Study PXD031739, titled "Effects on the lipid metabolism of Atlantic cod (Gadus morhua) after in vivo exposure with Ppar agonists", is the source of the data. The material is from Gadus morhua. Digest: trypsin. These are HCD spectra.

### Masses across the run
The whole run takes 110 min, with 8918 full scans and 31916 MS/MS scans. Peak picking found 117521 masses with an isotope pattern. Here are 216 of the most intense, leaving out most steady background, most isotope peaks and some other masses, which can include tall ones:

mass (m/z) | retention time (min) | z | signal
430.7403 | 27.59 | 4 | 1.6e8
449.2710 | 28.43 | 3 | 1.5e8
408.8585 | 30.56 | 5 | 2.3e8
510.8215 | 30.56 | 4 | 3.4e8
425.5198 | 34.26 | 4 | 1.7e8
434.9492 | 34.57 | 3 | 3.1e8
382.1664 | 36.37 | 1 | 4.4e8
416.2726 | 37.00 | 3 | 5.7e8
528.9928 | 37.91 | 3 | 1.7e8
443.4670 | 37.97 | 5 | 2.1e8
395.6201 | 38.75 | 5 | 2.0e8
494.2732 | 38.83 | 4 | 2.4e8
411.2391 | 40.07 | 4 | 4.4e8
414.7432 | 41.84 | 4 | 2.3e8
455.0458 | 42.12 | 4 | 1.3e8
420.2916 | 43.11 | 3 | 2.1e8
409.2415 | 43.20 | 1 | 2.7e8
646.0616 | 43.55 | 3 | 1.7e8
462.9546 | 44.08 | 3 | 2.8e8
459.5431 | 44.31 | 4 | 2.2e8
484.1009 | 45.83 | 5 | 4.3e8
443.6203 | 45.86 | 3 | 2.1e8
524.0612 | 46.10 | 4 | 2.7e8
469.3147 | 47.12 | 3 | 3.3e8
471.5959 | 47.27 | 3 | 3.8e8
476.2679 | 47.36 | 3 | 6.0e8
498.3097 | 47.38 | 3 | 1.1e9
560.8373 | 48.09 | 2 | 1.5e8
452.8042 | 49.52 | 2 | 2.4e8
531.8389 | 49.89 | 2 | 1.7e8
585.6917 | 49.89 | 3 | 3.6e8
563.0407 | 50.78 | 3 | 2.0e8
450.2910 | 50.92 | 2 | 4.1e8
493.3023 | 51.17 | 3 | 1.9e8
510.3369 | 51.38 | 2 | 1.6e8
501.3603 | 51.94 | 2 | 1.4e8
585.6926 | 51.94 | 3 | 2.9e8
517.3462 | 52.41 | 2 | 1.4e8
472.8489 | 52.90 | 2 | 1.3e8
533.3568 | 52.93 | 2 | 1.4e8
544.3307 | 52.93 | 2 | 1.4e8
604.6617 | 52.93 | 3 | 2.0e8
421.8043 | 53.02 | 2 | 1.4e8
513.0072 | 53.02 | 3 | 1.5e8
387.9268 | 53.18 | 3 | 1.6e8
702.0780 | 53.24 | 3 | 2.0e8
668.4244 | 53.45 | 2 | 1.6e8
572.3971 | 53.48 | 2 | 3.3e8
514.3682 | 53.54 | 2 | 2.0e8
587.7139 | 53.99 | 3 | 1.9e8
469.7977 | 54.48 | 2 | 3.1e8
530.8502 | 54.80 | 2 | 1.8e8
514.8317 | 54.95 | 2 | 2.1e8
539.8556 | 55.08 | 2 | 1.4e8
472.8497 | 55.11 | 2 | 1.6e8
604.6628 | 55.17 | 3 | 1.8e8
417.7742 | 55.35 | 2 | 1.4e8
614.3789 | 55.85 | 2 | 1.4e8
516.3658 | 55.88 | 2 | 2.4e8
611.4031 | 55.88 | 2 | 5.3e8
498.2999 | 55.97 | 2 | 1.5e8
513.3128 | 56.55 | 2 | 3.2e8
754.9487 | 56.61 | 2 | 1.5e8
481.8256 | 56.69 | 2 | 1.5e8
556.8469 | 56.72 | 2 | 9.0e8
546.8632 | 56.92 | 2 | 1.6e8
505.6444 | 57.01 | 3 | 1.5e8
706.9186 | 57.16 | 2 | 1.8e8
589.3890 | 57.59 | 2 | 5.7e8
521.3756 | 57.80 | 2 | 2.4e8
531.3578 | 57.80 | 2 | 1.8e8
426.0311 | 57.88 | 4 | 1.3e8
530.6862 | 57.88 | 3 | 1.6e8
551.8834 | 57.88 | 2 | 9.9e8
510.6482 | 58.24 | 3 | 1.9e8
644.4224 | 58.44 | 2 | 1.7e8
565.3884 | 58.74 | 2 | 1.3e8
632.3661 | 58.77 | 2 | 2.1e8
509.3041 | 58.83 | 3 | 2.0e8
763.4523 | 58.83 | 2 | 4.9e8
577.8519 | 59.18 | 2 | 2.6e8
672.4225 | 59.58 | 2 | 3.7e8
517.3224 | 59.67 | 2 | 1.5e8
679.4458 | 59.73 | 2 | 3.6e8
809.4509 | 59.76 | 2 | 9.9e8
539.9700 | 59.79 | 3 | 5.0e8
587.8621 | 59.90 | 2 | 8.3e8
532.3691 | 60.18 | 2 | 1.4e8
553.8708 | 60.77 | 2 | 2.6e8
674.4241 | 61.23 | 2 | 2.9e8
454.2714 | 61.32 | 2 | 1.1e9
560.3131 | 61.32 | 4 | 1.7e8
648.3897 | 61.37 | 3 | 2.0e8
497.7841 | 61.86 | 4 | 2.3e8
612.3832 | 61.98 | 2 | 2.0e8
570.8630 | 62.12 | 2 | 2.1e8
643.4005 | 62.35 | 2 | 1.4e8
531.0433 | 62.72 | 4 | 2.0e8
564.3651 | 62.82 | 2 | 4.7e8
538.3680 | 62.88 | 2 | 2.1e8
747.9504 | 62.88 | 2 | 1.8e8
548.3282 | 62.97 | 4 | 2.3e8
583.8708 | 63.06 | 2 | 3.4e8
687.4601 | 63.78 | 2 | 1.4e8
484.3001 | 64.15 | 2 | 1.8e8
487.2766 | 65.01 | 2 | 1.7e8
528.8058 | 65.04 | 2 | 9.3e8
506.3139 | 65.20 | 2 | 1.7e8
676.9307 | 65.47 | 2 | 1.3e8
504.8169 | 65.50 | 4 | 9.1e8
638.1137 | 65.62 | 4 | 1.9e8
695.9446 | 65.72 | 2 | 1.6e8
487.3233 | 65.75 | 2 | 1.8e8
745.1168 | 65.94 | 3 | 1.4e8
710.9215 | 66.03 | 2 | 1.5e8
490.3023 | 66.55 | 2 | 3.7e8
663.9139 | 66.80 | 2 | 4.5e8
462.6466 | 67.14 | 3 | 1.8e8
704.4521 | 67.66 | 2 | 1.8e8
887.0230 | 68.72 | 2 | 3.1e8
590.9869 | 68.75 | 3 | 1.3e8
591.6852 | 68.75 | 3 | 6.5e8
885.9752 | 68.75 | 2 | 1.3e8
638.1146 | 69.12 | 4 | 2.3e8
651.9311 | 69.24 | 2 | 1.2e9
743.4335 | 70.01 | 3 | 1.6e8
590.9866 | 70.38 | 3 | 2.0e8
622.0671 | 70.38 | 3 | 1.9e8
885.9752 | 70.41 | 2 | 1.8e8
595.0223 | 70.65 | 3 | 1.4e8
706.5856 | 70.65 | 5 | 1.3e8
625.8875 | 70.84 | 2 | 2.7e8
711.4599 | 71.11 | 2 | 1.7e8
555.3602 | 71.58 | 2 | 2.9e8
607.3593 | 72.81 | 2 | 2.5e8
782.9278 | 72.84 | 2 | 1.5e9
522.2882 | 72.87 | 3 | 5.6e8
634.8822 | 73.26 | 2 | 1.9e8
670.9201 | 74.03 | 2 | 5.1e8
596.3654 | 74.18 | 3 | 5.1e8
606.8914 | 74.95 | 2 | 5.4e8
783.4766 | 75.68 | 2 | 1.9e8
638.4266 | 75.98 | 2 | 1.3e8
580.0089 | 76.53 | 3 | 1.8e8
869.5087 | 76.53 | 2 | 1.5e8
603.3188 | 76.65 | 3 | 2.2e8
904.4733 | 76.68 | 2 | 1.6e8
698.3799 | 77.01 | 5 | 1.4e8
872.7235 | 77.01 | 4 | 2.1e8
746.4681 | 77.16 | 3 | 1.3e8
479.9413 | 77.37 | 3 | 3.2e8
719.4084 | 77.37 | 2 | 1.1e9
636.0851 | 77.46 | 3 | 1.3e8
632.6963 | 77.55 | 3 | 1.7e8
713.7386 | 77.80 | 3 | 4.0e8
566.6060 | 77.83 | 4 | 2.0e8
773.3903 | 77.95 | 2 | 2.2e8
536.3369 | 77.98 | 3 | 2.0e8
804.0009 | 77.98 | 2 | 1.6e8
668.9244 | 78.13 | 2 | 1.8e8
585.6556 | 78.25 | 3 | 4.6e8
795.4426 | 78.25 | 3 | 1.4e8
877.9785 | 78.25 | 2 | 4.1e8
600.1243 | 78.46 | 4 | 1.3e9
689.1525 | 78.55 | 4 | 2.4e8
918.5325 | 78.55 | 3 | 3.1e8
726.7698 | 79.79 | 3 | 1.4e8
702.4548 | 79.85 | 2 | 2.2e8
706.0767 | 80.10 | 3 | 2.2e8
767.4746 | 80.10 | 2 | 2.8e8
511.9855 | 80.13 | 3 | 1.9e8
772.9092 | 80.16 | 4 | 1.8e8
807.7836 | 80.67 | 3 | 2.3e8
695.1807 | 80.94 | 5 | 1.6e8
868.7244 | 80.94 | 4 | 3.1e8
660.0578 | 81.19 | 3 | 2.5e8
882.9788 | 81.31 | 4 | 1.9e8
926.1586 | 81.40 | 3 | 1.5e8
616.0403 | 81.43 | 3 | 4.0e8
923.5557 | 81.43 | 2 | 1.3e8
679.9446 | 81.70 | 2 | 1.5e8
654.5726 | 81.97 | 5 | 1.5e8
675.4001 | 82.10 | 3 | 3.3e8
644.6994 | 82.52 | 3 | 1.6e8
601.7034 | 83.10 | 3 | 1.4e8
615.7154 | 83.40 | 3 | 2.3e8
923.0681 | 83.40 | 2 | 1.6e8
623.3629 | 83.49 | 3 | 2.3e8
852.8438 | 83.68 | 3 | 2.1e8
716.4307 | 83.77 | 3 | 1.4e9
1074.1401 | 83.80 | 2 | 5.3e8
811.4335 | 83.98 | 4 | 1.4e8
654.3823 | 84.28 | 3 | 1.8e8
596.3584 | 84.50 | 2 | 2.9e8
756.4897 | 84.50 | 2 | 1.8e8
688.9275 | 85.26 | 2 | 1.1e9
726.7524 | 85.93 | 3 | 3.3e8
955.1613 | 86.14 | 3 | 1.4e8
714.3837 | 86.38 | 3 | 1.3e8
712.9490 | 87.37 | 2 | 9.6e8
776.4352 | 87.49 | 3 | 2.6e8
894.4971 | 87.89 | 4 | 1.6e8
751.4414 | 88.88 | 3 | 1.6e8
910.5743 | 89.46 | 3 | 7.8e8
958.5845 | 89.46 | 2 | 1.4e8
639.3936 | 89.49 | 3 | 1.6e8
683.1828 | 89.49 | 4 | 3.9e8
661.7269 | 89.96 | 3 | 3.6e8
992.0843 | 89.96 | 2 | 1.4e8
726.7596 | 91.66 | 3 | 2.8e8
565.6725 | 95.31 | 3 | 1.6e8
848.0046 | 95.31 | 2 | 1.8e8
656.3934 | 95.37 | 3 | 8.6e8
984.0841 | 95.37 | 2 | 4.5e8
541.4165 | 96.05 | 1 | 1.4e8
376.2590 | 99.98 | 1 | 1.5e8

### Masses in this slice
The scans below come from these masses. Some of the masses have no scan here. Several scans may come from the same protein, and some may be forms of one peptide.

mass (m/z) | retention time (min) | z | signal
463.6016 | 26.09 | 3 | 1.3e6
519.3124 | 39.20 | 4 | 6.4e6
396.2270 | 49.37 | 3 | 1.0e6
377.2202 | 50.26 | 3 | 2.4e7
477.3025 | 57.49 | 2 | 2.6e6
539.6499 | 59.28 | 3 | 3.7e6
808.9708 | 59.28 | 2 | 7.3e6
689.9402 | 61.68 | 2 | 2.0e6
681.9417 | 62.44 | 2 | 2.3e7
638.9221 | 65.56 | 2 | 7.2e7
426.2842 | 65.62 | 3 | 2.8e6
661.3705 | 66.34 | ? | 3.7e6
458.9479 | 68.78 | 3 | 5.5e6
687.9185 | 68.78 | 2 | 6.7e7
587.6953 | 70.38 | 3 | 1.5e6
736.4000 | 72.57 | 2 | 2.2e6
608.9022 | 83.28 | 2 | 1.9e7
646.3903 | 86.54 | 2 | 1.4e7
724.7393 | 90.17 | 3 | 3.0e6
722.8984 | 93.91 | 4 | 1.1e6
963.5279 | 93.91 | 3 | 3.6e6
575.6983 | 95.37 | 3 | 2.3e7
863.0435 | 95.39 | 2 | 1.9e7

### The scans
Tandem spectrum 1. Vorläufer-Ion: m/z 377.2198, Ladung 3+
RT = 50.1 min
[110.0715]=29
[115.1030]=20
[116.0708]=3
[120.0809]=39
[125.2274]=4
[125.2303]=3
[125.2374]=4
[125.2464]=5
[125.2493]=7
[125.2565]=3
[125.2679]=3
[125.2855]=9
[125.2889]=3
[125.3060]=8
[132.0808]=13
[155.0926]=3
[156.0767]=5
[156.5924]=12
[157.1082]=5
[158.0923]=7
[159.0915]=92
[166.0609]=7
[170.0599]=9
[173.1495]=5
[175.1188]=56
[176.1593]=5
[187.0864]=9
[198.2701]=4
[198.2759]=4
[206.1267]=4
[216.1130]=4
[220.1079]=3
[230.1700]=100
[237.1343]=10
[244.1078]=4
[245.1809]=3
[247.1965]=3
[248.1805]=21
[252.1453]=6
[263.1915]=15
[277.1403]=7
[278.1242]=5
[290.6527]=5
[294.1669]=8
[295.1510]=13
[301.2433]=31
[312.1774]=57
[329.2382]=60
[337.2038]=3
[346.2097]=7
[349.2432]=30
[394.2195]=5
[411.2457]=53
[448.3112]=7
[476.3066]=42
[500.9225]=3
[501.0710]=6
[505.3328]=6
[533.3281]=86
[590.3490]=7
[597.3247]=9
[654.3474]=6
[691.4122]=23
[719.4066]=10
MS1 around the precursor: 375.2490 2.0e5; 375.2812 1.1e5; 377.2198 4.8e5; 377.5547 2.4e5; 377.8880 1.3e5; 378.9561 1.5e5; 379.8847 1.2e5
Peaks accounted for:
m/z 175.1188: y1+ +R
m/z 312.1774: y2+ +H
m/z 156.5924: y2++
m/z 411.2457: y3+ +V
m/z 206.1267: y3++
m/z 597.3247: y4+ +W
m/z 654.3474: y5+ +G
m/z 329.2382: b1+ +(+229.16)-V
m/z 476.3066: b2+ +F
m/z 533.3281: b3+ +G
m/z 719.4066: b4+ +W
m/z 157.1082: y1-H2O+
m/z 158.0923: y1-NH3+
m/z 294.1669: y2-H2O+
m/z 295.1510: y2-NH3+
m/z 394.2195: y3-NH3+
m/z 290.6527: y4-NH3++
m/z 301.2433: a1+
m/z 448.3112: a2+
m/z 505.3328: a3+
m/z 691.4122: a4+
m/z 216.1130: GW-CO internal
m/z 237.1343: VH internal
m/z 244.1078: GW internal
m/z 110.0715: imm H
m/z 120.0809: imm F
m/z 159.0915: imm W
m/z 230.1700: whole tag
Peptide: (+229.16)-VFGWVHR
Estimated probability: 99%
From: Asparagine--tRNA ligase, cytoplasmic (NARS1, A0A8C4ZHM1)

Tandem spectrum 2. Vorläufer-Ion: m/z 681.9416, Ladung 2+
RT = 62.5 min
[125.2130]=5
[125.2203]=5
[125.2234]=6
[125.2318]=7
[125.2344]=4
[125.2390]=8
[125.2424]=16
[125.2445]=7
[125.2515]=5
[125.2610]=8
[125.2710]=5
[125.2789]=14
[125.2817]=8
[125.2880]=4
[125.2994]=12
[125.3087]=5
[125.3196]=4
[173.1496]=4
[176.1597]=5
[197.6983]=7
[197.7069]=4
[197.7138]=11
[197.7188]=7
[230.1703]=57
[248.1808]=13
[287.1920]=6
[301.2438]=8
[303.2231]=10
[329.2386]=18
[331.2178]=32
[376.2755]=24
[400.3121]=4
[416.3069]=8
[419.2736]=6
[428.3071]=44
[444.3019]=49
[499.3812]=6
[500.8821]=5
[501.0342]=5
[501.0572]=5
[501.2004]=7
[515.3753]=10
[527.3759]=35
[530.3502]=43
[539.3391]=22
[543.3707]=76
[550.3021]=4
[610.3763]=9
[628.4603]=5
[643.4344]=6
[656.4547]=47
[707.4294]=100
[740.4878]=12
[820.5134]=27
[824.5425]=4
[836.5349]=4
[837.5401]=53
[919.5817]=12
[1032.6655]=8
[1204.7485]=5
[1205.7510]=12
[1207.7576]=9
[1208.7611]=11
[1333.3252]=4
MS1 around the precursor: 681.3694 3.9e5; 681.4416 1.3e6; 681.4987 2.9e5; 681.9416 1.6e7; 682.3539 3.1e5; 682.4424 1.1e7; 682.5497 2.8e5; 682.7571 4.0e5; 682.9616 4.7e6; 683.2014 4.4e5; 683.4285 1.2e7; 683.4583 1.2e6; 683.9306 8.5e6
Peaks accounted for:
m/z 376.2755: y1+ +K(+229.16)
m/z 539.3391: y2+ +Y
m/z 610.3763: y3+ +A
m/z 707.4294: y4+ +P
m/z 820.5134: y5+ +L
m/z 919.5817: y6+ +V
m/z 1032.6655: y7+ +L
m/z 331.2178: b1+ +(+229.16)-T
m/z 444.3019: b2+ +L
m/z 543.3707: b3+ +V
m/z 656.4547: b4+ +L
m/z 824.5425: b6+ +PA
m/z 303.2231: a1+
m/z 416.3069: a2+
m/z 515.3753: a3+
m/z 628.4603: a4+
m/z 230.1703: whole tag
Peptide: (+229.16)-TLVLPAYK(+229.16)
Estimated probability: 99%
From: asparaginase (A0A8C5FU71)
Apparently also in the isolation window: (+229.16)-VVVPPLPGK(+229.16) (2+, m/z 682.46): b2+ 428.3071, b3+ 527.3759, y3+ 530.3502, y4+ 643.4344, y5+ 740.4878, y6+ 837.5401

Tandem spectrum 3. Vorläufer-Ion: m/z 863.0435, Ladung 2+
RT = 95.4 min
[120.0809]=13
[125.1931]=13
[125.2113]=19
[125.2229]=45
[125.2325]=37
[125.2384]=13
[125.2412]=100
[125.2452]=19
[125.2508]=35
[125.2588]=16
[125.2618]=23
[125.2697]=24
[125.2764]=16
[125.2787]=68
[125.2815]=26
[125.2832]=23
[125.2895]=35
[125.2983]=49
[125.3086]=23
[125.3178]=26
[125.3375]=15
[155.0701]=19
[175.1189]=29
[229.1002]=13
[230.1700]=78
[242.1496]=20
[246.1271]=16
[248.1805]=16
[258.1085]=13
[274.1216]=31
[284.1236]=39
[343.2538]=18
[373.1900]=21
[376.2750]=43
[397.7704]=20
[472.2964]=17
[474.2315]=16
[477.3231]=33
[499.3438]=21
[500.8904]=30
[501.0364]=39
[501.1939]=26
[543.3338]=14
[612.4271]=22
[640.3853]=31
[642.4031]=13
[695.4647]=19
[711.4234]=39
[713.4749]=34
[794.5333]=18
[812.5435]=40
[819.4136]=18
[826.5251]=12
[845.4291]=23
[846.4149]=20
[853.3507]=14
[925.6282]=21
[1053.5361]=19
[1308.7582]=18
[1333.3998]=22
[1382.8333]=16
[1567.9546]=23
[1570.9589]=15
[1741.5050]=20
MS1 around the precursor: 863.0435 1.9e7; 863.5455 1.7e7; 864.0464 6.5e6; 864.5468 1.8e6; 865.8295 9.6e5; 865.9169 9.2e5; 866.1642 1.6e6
Peaks accounted for:
m/z 175.1189: y1+ +R
m/z 1382.8333: y13+
m/z 343.2538: b1+ +(+229.16)-L
m/z 472.2964: b2+ +E
m/z 543.3338: b3+ +A
m/z 642.4031: b4+ +V
m/z 826.5251: b6+ +AL
m/z 230.1700: whole tag
Peptide: (+229.16)-LEAVALINLLLSAR
Estimated probability: 90%
From: asparaginase (A0A8C5FU71)

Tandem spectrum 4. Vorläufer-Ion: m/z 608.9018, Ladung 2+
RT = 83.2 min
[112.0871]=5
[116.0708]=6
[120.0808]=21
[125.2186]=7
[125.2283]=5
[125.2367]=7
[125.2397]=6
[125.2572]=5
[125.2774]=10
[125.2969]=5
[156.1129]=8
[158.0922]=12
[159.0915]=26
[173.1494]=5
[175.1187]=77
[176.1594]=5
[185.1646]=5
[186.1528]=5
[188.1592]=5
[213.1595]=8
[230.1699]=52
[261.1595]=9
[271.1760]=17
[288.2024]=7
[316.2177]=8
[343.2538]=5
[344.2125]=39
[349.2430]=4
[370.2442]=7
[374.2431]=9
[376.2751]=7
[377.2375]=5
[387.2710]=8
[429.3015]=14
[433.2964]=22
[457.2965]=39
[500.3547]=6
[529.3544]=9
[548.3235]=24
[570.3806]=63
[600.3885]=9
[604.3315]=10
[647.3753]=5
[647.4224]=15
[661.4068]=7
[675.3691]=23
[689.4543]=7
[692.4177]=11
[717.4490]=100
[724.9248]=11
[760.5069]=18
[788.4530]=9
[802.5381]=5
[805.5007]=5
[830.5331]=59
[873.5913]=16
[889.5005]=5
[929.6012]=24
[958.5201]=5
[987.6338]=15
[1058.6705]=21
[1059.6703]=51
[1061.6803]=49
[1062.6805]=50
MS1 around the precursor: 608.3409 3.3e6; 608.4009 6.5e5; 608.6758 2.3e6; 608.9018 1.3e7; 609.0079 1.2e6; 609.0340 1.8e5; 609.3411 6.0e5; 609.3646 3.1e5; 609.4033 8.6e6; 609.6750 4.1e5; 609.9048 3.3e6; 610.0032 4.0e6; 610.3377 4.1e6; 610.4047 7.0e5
Peaks accounted for:
m/z 175.1187: y1+ +R
m/z 288.2024: y2+ +L
m/z 387.2710: y3+ +V
m/z 500.3547: y4+ +I
m/z 647.4224: y5+ +F
m/z 760.5069: y6+ +L
m/z 873.5913: y7+ +L
m/z 344.2125: b1+ +(+229.16)-N
m/z 457.2965: b2+ +L
m/z 570.3806: b3+ +L
m/z 717.4490: b4+ +F
m/z 830.5331: b5+ +I
m/z 929.6012: b6+ +V
m/z 158.0922: y1-NH3+
m/z 271.1760: y2-NH3+
m/z 370.2442: y3-NH3+
m/z 316.2177: a1+
m/z 429.3015: a2+
m/z 689.4543: a4+
m/z 802.5381: a5+
m/z 600.3885: prec-NH3++
m/z 185.1646: IV-CO internal
m/z 213.1595: IV internal
m/z 261.1595: LF internal
m/z 374.2431: LLF internal
m/z 112.0871: imm R-NH3
m/z 120.0808: imm F
m/z 230.1699: whole tag
Peptide: (+229.16)-NLLFIVLR
Estimated probability: 99%
From: Asparagine--tRNA ligase, cytoplasmic (NARS1, A0A8C4ZHM1)

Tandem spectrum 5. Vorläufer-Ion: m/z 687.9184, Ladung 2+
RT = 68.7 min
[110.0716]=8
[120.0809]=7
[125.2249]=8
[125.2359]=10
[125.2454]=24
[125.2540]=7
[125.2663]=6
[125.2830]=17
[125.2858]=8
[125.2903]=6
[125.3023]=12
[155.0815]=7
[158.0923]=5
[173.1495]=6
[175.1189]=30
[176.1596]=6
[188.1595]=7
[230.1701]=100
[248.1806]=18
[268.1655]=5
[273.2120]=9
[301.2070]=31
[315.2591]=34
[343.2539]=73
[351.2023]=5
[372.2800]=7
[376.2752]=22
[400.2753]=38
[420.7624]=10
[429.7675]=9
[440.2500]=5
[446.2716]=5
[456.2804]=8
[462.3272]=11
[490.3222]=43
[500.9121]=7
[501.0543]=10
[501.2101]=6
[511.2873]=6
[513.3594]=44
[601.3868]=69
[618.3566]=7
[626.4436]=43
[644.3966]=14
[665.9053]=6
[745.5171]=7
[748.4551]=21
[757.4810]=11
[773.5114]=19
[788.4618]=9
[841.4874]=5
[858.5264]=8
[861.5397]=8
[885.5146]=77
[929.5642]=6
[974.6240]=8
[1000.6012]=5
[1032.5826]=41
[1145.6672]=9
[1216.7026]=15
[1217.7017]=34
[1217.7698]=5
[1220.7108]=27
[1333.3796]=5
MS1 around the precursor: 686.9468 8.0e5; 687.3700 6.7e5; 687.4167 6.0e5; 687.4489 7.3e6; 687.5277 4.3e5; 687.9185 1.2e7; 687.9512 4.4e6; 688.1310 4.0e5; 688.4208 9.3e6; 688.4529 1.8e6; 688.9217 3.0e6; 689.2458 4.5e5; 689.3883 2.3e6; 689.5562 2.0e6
Peaks accounted for:
m/z 175.1189: y1+ +R
m/z 446.2716: y4+ +ATV
m/z 618.3566: y6+ +TA
m/z 788.4618: y8+ +GI
m/z 885.5146: y9+ +P
m/z 1032.5826: y10+ +F
m/z 343.2539: b1+ +(+229.16)-L
m/z 490.3222: b2+ +F
m/z 644.3966: b4+ +PG
m/z 757.4810: b5+ +I
m/z 858.5264: b6+ +T
m/z 929.5642: b7+ +A
m/z 1000.6012: b8+ +A
m/z 158.0923: y1-NH3+
m/z 315.2591: a1+
m/z 462.3272: a2+
m/z 268.1655: PGI internal
m/z 440.2500: PGITA internal
m/z 511.2873: PGITAA internal
m/z 120.0809: imm F
m/z 230.1701: whole tag
Peptide: (+229.16)-LFPGITAATVR
Estimated probability: 99%
From: asparaginase (A0A8C5FU71)
Apparently also in the isolation window: (+229.16)-AVLLFPQK(+229.16) (2+, m/z 687.45): y1+ 376.2752, b2+ 400.2753, b3+ 513.3594, y3+ 601.3868, b4+ 626.4436, y4+ 748.4551, b5+ 773.5114, y5+ 861.5397, y6+ 974.6240

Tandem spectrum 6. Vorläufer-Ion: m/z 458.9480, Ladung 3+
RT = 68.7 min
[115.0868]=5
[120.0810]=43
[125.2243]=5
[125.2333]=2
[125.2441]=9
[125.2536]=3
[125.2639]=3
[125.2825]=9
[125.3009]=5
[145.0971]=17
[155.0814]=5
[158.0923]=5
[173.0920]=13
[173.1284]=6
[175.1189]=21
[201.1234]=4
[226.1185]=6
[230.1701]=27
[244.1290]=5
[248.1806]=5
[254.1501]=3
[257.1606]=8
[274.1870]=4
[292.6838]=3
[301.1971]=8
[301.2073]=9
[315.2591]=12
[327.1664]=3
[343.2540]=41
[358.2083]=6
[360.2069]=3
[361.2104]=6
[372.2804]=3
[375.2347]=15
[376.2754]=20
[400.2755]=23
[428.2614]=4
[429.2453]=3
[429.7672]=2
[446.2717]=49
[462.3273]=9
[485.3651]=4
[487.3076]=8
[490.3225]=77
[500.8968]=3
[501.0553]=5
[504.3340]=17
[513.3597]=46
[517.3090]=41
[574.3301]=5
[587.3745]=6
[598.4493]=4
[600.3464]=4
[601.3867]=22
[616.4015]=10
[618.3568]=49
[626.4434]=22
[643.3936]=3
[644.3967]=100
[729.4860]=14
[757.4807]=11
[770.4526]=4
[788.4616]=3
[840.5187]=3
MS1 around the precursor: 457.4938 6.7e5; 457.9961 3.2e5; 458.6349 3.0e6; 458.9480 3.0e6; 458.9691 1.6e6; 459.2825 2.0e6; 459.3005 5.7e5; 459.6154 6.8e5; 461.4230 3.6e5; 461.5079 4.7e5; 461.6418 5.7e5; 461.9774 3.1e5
The same neutral mass as scan 5, at another charge and at about the same time. The peaks in common include that scan's b1+, b2+, b4+, b5+, y1+, y4+, y6+ and y8+.
Peaks accounted for:
m/z 175.1189: y1+ +R
m/z 274.1870: y2+ +V
m/z 375.2347: y3+ +T
m/z 446.2717: y4+ +A
m/z 517.3090: y5+ +A
m/z 618.3568: y6+ +T
m/z 788.4616: y8+ +GI
m/z 343.2540: b1+ +(+229.16)-L
m/z 490.3225: b2+ +F
m/z 587.3745: b3+ +P
m/z 644.3967: b4+ +G
m/z 757.4807: b5+ +I
m/z 158.0923: y1-NH3+
m/z 257.1606: y2-NH3+
m/z 358.2083: y3-NH3+
m/z 428.2614: y4-H2O+
m/z 429.2453: y4-NH3+
m/z 600.3464: y6-H2O+
m/z 770.4526: y8-H2O+
m/z 840.5187: b6-H2O+
m/z 315.2591: a1+
m/z 462.3273: a2+
m/z 616.4015: a4+
m/z 729.4860: a5+
m/z 145.0971: TA-CO internal
m/z 155.0814: PG internal
m/z 173.0920: TA internal
m/z 173.1284: TV-CO internal
m/z 201.1234: TV internal
m/z 226.1185: TAA-H2O internal
m/z 244.1290: TAA internal
m/z 120.0810: imm F
m/z 230.1701: whole tag
Peptide: (+229.16)-LFPGITAATVR
Estimated probability: 99%
From: asparaginase (A0A8C5FU71)

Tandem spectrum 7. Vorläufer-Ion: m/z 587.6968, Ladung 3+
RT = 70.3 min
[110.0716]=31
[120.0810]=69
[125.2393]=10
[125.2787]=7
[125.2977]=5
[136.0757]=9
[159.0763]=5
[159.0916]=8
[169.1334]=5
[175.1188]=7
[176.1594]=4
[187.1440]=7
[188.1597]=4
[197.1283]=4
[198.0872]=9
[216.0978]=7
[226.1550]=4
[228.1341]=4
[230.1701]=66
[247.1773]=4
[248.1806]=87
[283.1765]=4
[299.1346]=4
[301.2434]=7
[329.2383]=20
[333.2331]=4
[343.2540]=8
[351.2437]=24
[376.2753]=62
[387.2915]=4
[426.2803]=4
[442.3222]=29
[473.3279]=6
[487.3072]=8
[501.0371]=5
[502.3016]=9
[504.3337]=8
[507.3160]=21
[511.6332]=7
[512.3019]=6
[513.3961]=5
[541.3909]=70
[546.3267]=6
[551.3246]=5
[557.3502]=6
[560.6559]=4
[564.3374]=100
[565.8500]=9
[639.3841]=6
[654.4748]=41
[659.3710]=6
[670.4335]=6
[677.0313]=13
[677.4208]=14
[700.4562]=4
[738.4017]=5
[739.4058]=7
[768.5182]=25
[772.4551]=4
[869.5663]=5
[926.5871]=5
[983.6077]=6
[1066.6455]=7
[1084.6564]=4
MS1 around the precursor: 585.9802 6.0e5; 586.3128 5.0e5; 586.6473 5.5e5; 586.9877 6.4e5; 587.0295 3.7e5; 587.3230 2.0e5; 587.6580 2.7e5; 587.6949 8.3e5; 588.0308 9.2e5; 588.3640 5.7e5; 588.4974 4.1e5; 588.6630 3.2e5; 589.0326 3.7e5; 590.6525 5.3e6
Peaks accounted for:
m/z 376.2753: y1+ +K(+229.16)
m/z 507.3160: y2+ +M
m/z 564.3374: y3+ +G
m/z 677.4208: y4+ +I
m/z 329.2383: b1+ +(+229.16)-V
m/z 442.3222: b2+ +L
m/z 541.3909: b3+ +V
m/z 654.4748: b4+ +I
m/z 768.5182: b5+ +N
m/z 869.5663: b6+ +T
m/z 926.5871: b7+ +G
m/z 983.6077: b8+ +G
m/z 1084.6564: b9+ +T
m/z 546.3267: y3-H2O+
m/z 1066.6455: b9-H2O+
m/z 301.2434: a1+
m/z 513.3961: a3+
m/z 159.0763: TG internal
m/z 198.0872: NT-H2O internal
m/z 216.0978: NT internal
m/z 228.1341: IN internal
m/z 230.1701: whole tag
Peptide: (+229.16)-VLVINTGGTIGMK(+229.16)
Estimated probability: 99%
From: asparaginase (A0A8C5FU71)

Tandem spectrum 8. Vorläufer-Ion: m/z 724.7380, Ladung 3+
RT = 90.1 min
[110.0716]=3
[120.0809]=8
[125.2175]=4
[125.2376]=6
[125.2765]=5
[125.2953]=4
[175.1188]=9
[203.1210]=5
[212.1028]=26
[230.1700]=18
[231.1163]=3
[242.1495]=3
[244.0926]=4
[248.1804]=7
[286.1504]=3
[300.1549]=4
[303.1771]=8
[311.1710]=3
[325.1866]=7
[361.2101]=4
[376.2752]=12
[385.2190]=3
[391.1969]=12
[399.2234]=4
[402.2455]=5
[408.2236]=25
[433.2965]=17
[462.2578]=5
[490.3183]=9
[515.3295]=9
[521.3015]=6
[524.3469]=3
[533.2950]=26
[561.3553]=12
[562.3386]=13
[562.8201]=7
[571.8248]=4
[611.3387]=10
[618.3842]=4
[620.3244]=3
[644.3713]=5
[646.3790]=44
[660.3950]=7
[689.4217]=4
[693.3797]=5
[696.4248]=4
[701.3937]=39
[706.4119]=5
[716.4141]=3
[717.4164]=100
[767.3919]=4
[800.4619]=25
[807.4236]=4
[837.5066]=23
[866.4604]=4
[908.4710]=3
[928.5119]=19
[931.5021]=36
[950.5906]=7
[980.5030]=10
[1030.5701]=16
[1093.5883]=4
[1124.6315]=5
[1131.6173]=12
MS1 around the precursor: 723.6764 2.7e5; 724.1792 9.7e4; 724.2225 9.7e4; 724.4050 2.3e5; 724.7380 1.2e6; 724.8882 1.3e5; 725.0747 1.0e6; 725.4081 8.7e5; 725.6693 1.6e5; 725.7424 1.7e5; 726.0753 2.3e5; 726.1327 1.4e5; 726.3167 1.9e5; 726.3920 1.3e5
Peaks accounted for:
m/z 175.1188: y1+ +R
m/z 303.1771: y3+ +GA
m/z 402.2455: y4+ +V
m/z 515.3295: y5+ +L
m/z 644.3713: y6+ +E
m/z 701.3937: y7+ +G
m/z 800.4619: y8+ +V
m/z 931.5021: y9+ +M
m/z 1030.5701: y10+ +V
m/z 1131.6173: y11+ +T
m/z 361.2101: b1+ +(+229.16)-M
m/z 462.2578: b2+ +T
m/z 533.2950: b3+ +A
m/z 646.3790: b4+ +I
m/z 717.4164: b5+ +A
m/z 928.5119: b7+ +PN
m/z 286.1504: y3-NH3+
m/z 385.2190: y4-NH3+
m/z 1124.6315: b9-H2O+
m/z 618.3842: a4+
m/z 689.4217: a5+
m/z 203.1210: VM-CO internal
m/z 212.1028: PN internal
m/z 231.1163: VM internal
m/z 300.1549: GEL internal
m/z 325.1866: PNL internal
m/z 399.2234: VGEL internal
m/z 230.1700: whole tag
Peptide: (+229.16)-MTAIAPNLTVMVGELVGAR
Estimated probability: 99%
From: Nop domain-containing protein (nop58, A0A8C5FD26)

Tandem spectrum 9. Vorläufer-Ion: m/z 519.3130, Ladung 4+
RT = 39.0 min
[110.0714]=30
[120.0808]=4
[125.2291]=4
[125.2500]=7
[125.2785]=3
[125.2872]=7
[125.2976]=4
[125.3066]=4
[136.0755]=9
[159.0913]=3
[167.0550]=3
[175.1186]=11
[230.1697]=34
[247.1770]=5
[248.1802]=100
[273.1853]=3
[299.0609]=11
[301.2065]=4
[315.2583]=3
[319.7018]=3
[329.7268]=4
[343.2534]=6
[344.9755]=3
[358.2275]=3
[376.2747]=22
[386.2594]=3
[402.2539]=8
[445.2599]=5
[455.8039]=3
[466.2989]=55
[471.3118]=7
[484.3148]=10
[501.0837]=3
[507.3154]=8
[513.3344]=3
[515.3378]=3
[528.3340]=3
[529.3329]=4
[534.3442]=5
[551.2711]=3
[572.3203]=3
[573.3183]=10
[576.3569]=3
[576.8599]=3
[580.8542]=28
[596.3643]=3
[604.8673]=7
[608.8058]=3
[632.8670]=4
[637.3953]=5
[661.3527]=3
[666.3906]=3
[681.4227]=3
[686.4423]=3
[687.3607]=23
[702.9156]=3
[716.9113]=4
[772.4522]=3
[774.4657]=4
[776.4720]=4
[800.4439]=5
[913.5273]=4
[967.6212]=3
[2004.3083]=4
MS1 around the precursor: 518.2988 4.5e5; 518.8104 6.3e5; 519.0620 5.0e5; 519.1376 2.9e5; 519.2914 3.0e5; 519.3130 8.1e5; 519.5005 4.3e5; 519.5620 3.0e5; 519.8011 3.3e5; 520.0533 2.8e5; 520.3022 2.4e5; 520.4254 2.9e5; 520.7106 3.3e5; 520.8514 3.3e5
Peaks accounted for: none made
Peptide: unidentified

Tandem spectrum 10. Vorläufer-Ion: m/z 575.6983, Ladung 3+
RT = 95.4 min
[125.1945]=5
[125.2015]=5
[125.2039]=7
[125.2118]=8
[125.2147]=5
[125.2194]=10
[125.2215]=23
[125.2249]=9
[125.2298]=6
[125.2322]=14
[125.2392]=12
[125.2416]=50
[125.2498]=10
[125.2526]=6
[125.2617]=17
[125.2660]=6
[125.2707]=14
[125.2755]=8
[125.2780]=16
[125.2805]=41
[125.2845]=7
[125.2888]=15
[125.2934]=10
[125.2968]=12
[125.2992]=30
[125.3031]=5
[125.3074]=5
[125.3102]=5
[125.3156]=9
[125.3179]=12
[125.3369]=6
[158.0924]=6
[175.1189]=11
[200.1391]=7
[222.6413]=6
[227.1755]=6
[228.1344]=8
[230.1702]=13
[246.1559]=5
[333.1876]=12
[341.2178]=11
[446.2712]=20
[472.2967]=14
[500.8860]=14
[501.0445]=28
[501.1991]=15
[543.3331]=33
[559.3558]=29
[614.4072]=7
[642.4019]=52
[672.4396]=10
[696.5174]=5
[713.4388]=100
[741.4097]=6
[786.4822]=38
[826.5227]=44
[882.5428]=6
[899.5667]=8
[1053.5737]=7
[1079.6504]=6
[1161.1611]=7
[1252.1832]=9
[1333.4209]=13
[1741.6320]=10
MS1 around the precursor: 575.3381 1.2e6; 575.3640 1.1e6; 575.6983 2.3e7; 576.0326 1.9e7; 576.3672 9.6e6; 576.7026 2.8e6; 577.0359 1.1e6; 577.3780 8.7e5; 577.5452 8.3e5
The same neutral mass as scan 3, in a different charge state and at about the same time. Recurring here: that scan's b2+, b3+, b4+, b6+ and y1+.
Peaks accounted for:
m/z 175.1189: y1+ +R
m/z 246.1559: y2+ +A
m/z 333.1876: y3+ +S
m/z 446.2712: y4+ +L
m/z 559.3558: y5+ +L
m/z 672.4396: y6+ +L
m/z 786.4822: y7+ +N
m/z 899.5667: y8+ +I
m/z 472.2967: b2+ +(+229.16)-LE
m/z 543.3331: b3+ +A
m/z 642.4019: b4+ +V
m/z 713.4388: b5+ +A
m/z 826.5227: b6+ +L
m/z 158.0924: y1-NH3+
m/z 882.5428: y8-NH3+
m/z 614.4072: a4+
m/z 200.1391: IN-CO internal
m/z 227.1755: LI internal
m/z 228.1344: IN internal
m/z 341.2178: LIN internal
m/z 230.1702: whole tag
Peptide: (+229.16)-LEAVALINLLLSAR
Estimated probability: 99%
From: asparaginase (A0A8C5FU71)

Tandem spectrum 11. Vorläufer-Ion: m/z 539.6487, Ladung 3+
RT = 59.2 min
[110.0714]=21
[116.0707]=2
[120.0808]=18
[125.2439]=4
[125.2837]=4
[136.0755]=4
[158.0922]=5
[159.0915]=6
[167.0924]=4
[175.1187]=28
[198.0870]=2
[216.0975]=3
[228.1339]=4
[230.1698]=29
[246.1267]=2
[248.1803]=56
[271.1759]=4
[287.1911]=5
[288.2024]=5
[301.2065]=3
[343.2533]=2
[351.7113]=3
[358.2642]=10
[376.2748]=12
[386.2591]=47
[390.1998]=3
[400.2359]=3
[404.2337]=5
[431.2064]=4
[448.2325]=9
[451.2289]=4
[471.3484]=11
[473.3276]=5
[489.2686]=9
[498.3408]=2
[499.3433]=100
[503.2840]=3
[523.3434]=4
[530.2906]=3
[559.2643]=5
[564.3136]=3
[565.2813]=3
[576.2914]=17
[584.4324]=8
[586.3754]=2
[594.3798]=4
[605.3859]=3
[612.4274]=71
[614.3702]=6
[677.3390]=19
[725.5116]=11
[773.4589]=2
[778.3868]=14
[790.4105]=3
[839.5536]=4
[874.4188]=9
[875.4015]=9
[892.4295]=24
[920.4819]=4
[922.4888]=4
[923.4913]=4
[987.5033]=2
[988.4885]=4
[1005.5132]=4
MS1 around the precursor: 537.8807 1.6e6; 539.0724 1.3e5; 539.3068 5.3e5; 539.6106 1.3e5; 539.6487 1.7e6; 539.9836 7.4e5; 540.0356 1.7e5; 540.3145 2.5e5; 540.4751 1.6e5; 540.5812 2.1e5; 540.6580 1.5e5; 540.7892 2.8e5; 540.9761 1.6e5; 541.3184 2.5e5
Peaks accounted for:
m/z 175.1187: y1+ +R
m/z 288.2024: y2+ +L
m/z 448.2325: y3+ +C(+57.02)
m/z 576.2914: y4+ +Q
m/z 677.3390: y5+ +T
m/z 778.3868: y6+ +T
m/z 892.4295: y7+ +N
m/z 1005.5132: y8+ +I
m/z 287.1911: b1+ +(+229.16)-G
m/z 386.2591: b2+ +V
m/z 499.3433: b3+ +I
m/z 612.4274: b4+ +I
m/z 725.5116: b5+ +I
m/z 839.5536: b6+ +N
m/z 158.0922: y1-NH3+
m/z 271.1759: y2-NH3+
m/z 431.2064: y3-NH3+
m/z 559.2643: y4-NH3+
m/z 874.4188: y7-H2O+
m/z 875.4015: y7-NH3+
m/z 987.5033: y8-H2O+
m/z 988.4885: y8-NH3+
m/z 358.2642: a2+
m/z 471.3484: a3+
m/z 584.4324: a4+
m/z 198.0870: NT-H2O internal
m/z 216.0975: NT internal
m/z 228.1339: IN internal
m/z 230.1698: whole tag
Peptide: (+229.16)-GVIIINTTQC(+57.02)LR
Estimated probability: 99%
From: asparaginase (A0A8C5FU71)

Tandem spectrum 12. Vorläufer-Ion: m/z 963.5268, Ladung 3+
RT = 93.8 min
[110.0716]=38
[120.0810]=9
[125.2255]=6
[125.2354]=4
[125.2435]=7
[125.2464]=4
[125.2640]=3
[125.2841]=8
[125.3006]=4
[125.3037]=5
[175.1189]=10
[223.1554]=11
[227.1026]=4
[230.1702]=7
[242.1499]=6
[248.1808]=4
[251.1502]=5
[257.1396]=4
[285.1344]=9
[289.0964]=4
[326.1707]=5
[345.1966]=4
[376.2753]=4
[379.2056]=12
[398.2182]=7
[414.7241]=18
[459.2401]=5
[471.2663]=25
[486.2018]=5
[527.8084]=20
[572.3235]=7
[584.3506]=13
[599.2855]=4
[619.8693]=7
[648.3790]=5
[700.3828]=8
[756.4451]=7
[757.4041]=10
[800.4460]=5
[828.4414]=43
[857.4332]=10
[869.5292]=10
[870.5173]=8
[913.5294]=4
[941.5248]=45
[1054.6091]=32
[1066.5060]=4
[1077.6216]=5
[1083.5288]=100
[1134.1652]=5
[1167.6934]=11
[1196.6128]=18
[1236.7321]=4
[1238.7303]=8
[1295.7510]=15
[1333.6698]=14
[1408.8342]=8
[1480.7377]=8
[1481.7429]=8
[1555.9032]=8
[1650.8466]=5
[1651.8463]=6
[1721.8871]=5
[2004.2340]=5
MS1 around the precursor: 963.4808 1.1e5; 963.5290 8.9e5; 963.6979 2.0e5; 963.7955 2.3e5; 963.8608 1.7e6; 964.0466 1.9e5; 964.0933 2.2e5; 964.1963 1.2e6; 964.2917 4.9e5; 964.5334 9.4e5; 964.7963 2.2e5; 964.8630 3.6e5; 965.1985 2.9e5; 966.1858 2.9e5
Peaks accounted for:
m/z 175.1189: y1+ +R
m/z 857.4332: y6+
m/z 1083.5288: y8+ +PE
m/z 1196.6128: y9+ +I
m/z 1333.6698: y10+ +H
m/z 1480.7377: y11+ +F
m/z 1650.8466: y13+ +GL
m/z 1721.8871: y14+ +A
m/z 345.1966: b1+ +(+229.16)-D
m/z 459.2401: b2+ +N
m/z 572.3235: b3+ +L
m/z 700.3828: b4+ +Q
m/z 757.4041: b5+ +G
m/z 828.4414: b6+ +A
m/z 941.5248: b7+ +L
m/z 1054.6091: b8+ +L
m/z 1167.6934: b9+ +L
m/z 1238.7303: b10+ +A
m/z 1295.7510: b11+ +G
m/z 1408.8342: b12+ +L
m/z 1555.9032: b13+ +F
m/z 1066.5060: y8-NH3+
m/z 800.4460: a6+
m/z 913.5294: a7+
m/z 223.1554: HI-CO internal
m/z 227.1026: PE internal
m/z 242.1499: LQ internal
m/z 251.1502: HI internal
m/z 257.1396: FH-CO internal
m/z 285.1344: FH internal
m/z 326.1707: PEV internal
m/z 398.2182: LFH internal
m/z 486.2018: PEVC(+57.02) internal
m/z 599.2855: PEVC(+57.02)L internal
m/z 110.0716: imm H
m/z 120.0810: imm F
m/z 230.1702: whole tag
m/z 1481.7429: y11+ M+1
m/z 1651.8463: y13+ M+1
Peptide: (+229.16)-DNLQGALLLAGLFHIPEVC(+57.02)LYFR
Estimated probability: 99%
From: asparaginase (A0A8C5FU71)

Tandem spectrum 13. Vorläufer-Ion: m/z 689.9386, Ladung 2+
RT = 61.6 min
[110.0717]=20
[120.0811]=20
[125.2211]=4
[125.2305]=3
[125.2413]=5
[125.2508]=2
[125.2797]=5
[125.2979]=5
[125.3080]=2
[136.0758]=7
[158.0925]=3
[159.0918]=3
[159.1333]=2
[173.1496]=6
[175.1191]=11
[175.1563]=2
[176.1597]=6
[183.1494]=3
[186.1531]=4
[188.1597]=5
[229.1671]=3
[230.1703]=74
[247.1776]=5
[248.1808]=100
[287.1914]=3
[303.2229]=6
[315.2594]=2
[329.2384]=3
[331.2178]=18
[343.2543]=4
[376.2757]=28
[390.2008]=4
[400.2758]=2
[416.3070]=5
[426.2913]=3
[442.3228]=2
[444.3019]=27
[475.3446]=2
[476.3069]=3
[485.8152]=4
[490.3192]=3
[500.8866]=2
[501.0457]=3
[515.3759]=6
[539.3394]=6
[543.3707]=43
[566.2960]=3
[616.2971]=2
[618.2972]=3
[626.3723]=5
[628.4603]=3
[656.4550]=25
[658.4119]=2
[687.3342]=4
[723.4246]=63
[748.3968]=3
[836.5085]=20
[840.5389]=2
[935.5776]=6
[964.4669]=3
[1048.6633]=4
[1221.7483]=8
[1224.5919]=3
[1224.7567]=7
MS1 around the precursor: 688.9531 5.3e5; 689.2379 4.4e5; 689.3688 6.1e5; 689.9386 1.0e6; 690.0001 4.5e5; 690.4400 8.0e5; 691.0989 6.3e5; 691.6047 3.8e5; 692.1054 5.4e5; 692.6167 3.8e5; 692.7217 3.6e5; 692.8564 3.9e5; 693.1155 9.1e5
Peaks accounted for:
m/z 376.2757: y1+ +K(+229.16)
m/z 539.3394: y2+ +Y
m/z 626.3723: y3+ +S
m/z 723.4246: y4+ +P
m/z 836.5085: y5+ +L
m/z 935.5776: y6+ +V
m/z 1048.6633: y7+ +L
m/z 331.2178: b1+ +(+229.16)-T
m/z 444.3019: b2+ +L
m/z 543.3707: b3+ +V
m/z 656.4550: b4+ +L
m/z 840.5389: b6+ +PS
m/z 426.2913: b2-H2O+
m/z 303.2229: a1+
m/z 416.3070: a2+
m/z 515.3759: a3+
m/z 628.4603: a4+
m/z 136.0758: imm Y
m/z 230.1703: whole tag
Peptide: (+229.16)-TLVLPSYK(+229.16)
Estimated probability: 99%
From: a variant or close relative of asparaginase (A0A8C5FU71)

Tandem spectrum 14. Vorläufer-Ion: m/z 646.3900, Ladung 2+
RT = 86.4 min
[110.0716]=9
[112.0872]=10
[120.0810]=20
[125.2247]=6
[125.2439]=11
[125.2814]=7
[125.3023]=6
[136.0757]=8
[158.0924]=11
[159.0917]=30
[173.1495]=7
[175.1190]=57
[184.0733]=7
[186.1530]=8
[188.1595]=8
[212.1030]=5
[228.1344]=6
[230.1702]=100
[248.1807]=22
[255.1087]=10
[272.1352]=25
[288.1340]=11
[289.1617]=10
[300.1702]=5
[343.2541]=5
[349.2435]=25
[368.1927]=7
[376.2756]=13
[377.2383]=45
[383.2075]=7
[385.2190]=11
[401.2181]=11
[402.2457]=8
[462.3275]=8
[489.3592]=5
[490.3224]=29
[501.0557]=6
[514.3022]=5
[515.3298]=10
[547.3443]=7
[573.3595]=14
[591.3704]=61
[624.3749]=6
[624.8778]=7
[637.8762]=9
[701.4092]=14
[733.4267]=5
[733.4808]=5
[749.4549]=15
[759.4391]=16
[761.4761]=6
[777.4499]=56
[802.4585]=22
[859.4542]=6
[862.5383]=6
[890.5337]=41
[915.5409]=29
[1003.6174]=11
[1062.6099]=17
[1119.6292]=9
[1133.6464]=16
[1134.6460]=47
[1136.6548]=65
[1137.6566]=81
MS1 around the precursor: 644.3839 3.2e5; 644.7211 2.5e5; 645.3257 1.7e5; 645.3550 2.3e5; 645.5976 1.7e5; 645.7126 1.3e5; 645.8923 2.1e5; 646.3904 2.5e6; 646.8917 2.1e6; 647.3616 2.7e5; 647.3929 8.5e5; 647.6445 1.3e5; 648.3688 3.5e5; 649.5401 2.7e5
Peaks accounted for:
m/z 175.1190: y1+ +R
m/z 289.1617: y2+ +N
m/z 402.2457: y3+ +L
m/z 515.3298: y4+ +L
m/z 701.4092: y5+ +W
m/z 802.4585: y6+ +T
m/z 915.5409: y7+ +L
m/z 377.2383: b1+ +(+229.16)-F
m/z 490.3224: b2+ +L
m/z 591.3704: b3+ +T
m/z 777.4499: b4+ +W
m/z 890.5337: b5+ +L
m/z 1003.6174: b6+ +L
m/z 158.0924: y1-NH3+
m/z 272.1352: y2-NH3+
m/z 385.2190: y3-NH3+
m/z 573.3595: b3-H2O+
m/z 759.4391: b4-H2O+
m/z 349.2435: a1+
m/z 462.3275: a2+
m/z 749.4549: a4+
m/z 862.5383: a5+
m/z 637.8762: prec-NH3++
m/z 228.1344: LN internal
m/z 288.1340: TW internal
m/z 300.1702: WL internal
m/z 383.2075: LTW-H2O internal
m/z 401.2181: LTW internal
m/z 514.3022: LTWL internal
m/z 112.0872: imm R-NH3
m/z 120.0810: imm F
m/z 159.0917: imm W
m/z 230.1702: whole tag
Peptide: (+229.16)-FLTWLLNR
Estimated probability: 99%
From: Asparagine--tRNA ligase, cytoplasmic (NARS1, A0A8C4ZHM1)

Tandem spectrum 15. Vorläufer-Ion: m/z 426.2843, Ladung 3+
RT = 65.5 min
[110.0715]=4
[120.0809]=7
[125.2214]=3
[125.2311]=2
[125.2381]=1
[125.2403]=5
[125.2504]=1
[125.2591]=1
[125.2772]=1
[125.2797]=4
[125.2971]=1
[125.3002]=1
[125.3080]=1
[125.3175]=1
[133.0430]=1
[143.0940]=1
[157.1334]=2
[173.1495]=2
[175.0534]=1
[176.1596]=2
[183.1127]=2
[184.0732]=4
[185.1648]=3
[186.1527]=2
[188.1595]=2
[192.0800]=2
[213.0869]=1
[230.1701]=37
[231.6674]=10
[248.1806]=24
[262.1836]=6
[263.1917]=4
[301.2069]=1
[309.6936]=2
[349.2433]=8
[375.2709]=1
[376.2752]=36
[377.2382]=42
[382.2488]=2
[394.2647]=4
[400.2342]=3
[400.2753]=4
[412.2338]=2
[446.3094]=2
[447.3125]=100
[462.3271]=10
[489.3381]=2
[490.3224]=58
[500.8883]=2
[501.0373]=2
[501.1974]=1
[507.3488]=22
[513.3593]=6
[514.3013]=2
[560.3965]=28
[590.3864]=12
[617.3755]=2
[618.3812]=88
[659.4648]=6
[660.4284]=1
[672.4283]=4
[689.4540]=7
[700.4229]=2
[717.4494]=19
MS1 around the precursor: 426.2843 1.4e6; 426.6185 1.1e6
Peaks accounted for:
m/z 376.2752: y1+ +K(+229.16)
m/z 447.3125: y2+ +A
m/z 560.3965: y3+ +I
m/z 659.4648: y4+ +V
m/z 394.2647: y5++ +Q
m/z 377.2382: b1+ +(+229.16)-F
m/z 490.3224: b2+ +I
m/z 618.3812: b3+ +Q
m/z 717.4494: b4+ +V
m/z 700.4229: b4-NH3+
m/z 349.2433: a1+
m/z 462.3271: a2+
m/z 590.3864: a3+
m/z 689.4540: a4+
m/z 120.0809: imm F
m/z 230.1701: whole tag
Peptide: (+229.16)-FIQVIAK(+229.16)
Estimated probability: 99%
From: asparaginase (A0A8C5FU71)

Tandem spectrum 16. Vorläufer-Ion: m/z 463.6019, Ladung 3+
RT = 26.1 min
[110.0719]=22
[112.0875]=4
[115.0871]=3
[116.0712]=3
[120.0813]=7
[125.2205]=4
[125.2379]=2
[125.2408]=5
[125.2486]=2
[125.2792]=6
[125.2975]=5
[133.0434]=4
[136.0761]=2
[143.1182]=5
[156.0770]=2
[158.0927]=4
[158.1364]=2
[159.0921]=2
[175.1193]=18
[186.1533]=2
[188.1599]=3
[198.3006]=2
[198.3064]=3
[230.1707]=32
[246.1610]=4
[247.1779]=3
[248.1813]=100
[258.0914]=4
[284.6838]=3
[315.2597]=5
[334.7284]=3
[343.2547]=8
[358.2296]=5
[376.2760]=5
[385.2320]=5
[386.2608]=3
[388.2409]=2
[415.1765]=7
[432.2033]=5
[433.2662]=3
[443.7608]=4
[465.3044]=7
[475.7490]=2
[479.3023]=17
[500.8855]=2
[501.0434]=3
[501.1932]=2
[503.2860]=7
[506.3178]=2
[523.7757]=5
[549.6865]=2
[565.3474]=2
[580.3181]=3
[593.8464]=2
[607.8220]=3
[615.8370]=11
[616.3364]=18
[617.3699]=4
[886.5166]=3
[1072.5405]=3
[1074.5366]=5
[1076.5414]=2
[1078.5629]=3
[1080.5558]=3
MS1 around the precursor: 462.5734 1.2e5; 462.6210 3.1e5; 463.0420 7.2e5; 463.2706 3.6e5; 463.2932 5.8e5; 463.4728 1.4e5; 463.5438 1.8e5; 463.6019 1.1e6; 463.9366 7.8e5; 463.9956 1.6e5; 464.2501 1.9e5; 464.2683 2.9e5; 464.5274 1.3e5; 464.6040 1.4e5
Peaks accounted for:
m/z 175.1193: y1+ +R
m/z 432.2033: y3+ +PC(+57.02)
m/z 886.5166: y5+ +PK(+229.16)
m/z 443.7608: y5++
m/z 523.7757: y6++ +C(+57.02)
m/z 343.2547: b1+ +(+229.16)-L
m/z 503.2860: b2+ +C(+57.02)
m/z 479.3023: b4++ +PK(+229.16)
m/z 158.0927: y1-NH3+
m/z 415.1765: y3-NH3+
m/z 315.2597: a1+
m/z 112.0875: imm R-NH3
m/z 133.0434: imm C(cam)
m/z 230.1707: whole tag
Peptide: (+229.16)-LC(+57.02)PK(+229.16)PC(+57.02)R
Estimated probability: 40%
From: trypsin (A0A8C4Z398), if the peptide is right

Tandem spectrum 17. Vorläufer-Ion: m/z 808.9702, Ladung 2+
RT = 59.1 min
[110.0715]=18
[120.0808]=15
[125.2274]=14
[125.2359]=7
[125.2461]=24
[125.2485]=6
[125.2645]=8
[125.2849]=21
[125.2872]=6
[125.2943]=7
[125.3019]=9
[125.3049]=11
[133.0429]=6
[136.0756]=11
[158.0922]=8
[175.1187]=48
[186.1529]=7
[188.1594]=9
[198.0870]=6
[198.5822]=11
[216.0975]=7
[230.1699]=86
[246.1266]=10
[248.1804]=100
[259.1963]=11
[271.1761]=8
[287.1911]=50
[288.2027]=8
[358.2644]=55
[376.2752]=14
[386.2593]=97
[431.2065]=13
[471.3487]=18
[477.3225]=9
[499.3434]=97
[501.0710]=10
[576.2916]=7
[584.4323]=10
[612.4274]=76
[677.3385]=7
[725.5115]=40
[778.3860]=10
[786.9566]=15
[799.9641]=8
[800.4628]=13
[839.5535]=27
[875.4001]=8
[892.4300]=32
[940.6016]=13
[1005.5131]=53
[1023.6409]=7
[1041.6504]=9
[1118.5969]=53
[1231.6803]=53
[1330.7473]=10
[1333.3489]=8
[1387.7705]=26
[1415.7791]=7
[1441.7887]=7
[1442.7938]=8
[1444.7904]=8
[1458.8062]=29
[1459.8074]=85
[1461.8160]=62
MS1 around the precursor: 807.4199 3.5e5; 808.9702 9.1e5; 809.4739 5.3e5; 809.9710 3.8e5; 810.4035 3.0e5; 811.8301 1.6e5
Same neutral mass as scan 11, in a different charge state and at about the same time. Shared peaks include scan 11's b6+, y1+, y2+, y4+, y5+, y6+, y7+ and y8+.
Peaks accounted for:
m/z 175.1187: y1+ +R
m/z 288.2027: y2+ +L
m/z 576.2916: y4+ +QC(+57.02)
m/z 677.3385: y5+ +T
m/z 778.3860: y6+ +T
m/z 892.4300: y7+ +N
m/z 1005.5131: y8+ +I
m/z 1118.5969: y9+ +I
m/z 1231.6803: y10+ +I
m/z 1330.7473: y11+ +V
m/z 287.1911: b1+ +(+229.16)-G
m/z 386.2593: b2+ +V
m/z 499.3434: b3+ +I
m/z 612.4274: b4+ +I
m/z 725.5115: b5+ +I
m/z 839.5535: b6+ +N
m/z 940.6016: b7+ +T
m/z 1041.6504: b8+ +T
m/z 158.0922: y1-NH3+
m/z 271.1761: y2-NH3+
m/z 431.2065: y3-NH3+
m/z 875.4001: y7-NH3+
m/z 1023.6409: b8-H2O+
m/z 259.1963: a1+
m/z 358.2644: a2+
m/z 471.3487: a3+
m/z 584.4323: a4+
m/z 799.9641: prec-H2O++
m/z 800.4628: prec-NH3++
m/z 198.0870: NT-H2O internal
m/z 216.0975: NT internal
m/z 133.0429: imm C(cam)
m/z 230.1699: whole tag
Peptide: (+229.16)-GVIIINTTQC(+57.02)LR
Estimated probability: 99%
From: asparaginase (A0A8C5FU71)

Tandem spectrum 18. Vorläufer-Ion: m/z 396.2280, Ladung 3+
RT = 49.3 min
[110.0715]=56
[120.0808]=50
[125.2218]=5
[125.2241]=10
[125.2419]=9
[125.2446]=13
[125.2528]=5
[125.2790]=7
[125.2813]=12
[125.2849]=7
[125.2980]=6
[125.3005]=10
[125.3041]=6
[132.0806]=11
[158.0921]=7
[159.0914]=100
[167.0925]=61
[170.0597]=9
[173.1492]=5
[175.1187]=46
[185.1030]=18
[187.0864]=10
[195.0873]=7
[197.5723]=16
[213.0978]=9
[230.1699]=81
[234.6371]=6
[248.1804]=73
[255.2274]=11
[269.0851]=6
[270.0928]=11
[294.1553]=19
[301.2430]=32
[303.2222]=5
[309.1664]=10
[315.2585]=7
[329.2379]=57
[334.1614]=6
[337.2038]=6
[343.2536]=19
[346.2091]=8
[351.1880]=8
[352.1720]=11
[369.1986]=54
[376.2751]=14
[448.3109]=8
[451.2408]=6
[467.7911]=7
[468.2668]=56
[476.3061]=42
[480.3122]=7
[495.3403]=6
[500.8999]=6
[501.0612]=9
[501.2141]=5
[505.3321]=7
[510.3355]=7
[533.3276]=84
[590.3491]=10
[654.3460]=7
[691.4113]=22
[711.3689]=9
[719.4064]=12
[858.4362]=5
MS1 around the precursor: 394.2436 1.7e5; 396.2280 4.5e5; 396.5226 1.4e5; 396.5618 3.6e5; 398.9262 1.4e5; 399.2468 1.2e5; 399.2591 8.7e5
Compared with scan 1, this peptide measures about 57.02 Da heavier. Shared peaks include scan 1's b1+, b2+, b3+, b4+ and y1+. Moved by the same mass, divided by the ion's charge: that scan's y2+ to 369.1986, y2++ to 185.1030, y3+ to 468.2668, y3++ to 234.6371, y4+ to 654.3460.
Peaks accounted for:
m/z 175.1187: y1+ +R
m/z 369.1986: y2+ +H(+57.02)
m/z 185.1030: y2++
m/z 468.2668: y3+ +V
m/z 234.6371: y3++
m/z 654.3460: y4+ +W
m/z 711.3689: y5+ +G
m/z 858.4362: y6+ +F
m/z 329.2379: b1+ +(+229.16)-V
m/z 476.3061: b2+ +F
m/z 533.3276: b3+ +G
m/z 719.4064: b4+ +W
m/z 158.0921: y1-NH3+
m/z 351.1880: y2-H2O+
m/z 352.1720: y2-NH3+
m/z 451.2408: y3-NH3+
m/z 301.2430: a1+
m/z 448.3109: a2+
m/z 505.3321: a3+
m/z 691.4113: a4+
m/z 294.1553: VH(+57.02) internal
m/z 110.0715: imm H
m/z 120.0808: imm F
m/z 159.0914: imm W
m/z 230.1699: whole tag
Peptide: (+229.16)-VFGWVH(+57.02)R
Estimated probability: 90%
From: Asparagine--tRNA ligase, cytoplasmic (NARS1, A0A8C4ZHM1)

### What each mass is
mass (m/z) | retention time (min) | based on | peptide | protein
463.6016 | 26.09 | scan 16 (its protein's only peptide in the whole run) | (+229.16)-LC(+57.02)PK(+229.16)PC(+57.02)R (only a guess) | trypsin (A0A8C4Z398), if the peptide is right (rests on one peptide)
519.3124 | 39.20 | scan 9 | not assigned | -
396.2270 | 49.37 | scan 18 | (+229.16)-VFGWVH(+57.02)R | NARS1
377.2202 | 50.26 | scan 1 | (+229.16)-VFGWVHR | NARS1
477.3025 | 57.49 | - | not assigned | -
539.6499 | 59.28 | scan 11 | (+229.16)-GVIIINTTQC(+57.02)LR | asparaginase (A0A8C5FU71)
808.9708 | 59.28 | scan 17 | (+229.16)-GVIIINTTQC(+57.02)LR | asparaginase (A0A8C5FU71)
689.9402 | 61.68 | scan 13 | (+229.16)-TLVLPSYK(+229.16) | a variant or close relative of asparaginase (A0A8C5FU71)
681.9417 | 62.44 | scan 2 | (+229.16)-TLVLPAYK(+229.16) | asparaginase (A0A8C5FU71)
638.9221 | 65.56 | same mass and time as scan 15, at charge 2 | (+229.16)-FIQVIAK(+229.16) | asparaginase (A0A8C5FU71)
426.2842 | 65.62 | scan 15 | (+229.16)-FIQVIAK(+229.16) | asparaginase (A0A8C5FU71)
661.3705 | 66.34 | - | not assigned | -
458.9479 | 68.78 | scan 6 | (+229.16)-LFPGITAATVR | asparaginase (A0A8C5FU71)
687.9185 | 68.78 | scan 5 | (+229.16)-LFPGITAATVR | asparaginase (A0A8C5FU71)
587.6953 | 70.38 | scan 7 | (+229.16)-VLVINTGGTIGMK(+229.16) | asparaginase (A0A8C5FU71)
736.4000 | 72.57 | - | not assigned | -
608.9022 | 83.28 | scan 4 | (+229.16)-NLLFIVLR | NARS1
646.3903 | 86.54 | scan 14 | (+229.16)-FLTWLLNR | NARS1
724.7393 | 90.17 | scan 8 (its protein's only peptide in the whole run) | (+229.16)-MTAIAPNLTVMVGELVGAR | nop58 (rests on one peptide)
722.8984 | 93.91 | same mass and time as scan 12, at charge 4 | (+229.16)-DNLQGALLLAGLFHIPEVC(+57.02)LYFR | asparaginase (A0A8C5FU71)
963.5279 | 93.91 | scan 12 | (+229.16)-DNLQGALLLAGLFHIPEVC(+57.02)LYFR | asparaginase (A0A8C5FU71)
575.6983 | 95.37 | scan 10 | (+229.16)-LEAVALINLLLSAR | asparaginase (A0A8C5FU71)
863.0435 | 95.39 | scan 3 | (+229.16)-LEAVALINLLLSAR | asparaginase (A0A8C5FU71)

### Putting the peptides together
- Scans 1, 4, 14 and 18: 3 peptides of Asparagine--tRNA ligase, cytoplasmic (NARS1, A0A8C4ZHM1). These scans cover residues 141-147, 154-161 and 534-541 of its 559 residues.
- Scans 2, 3, 5, 6, 7, 10, 11, 12, 13, 15 and 17: 8 peptides of asparaginase (A0A8C5FU71) or of its close relatives.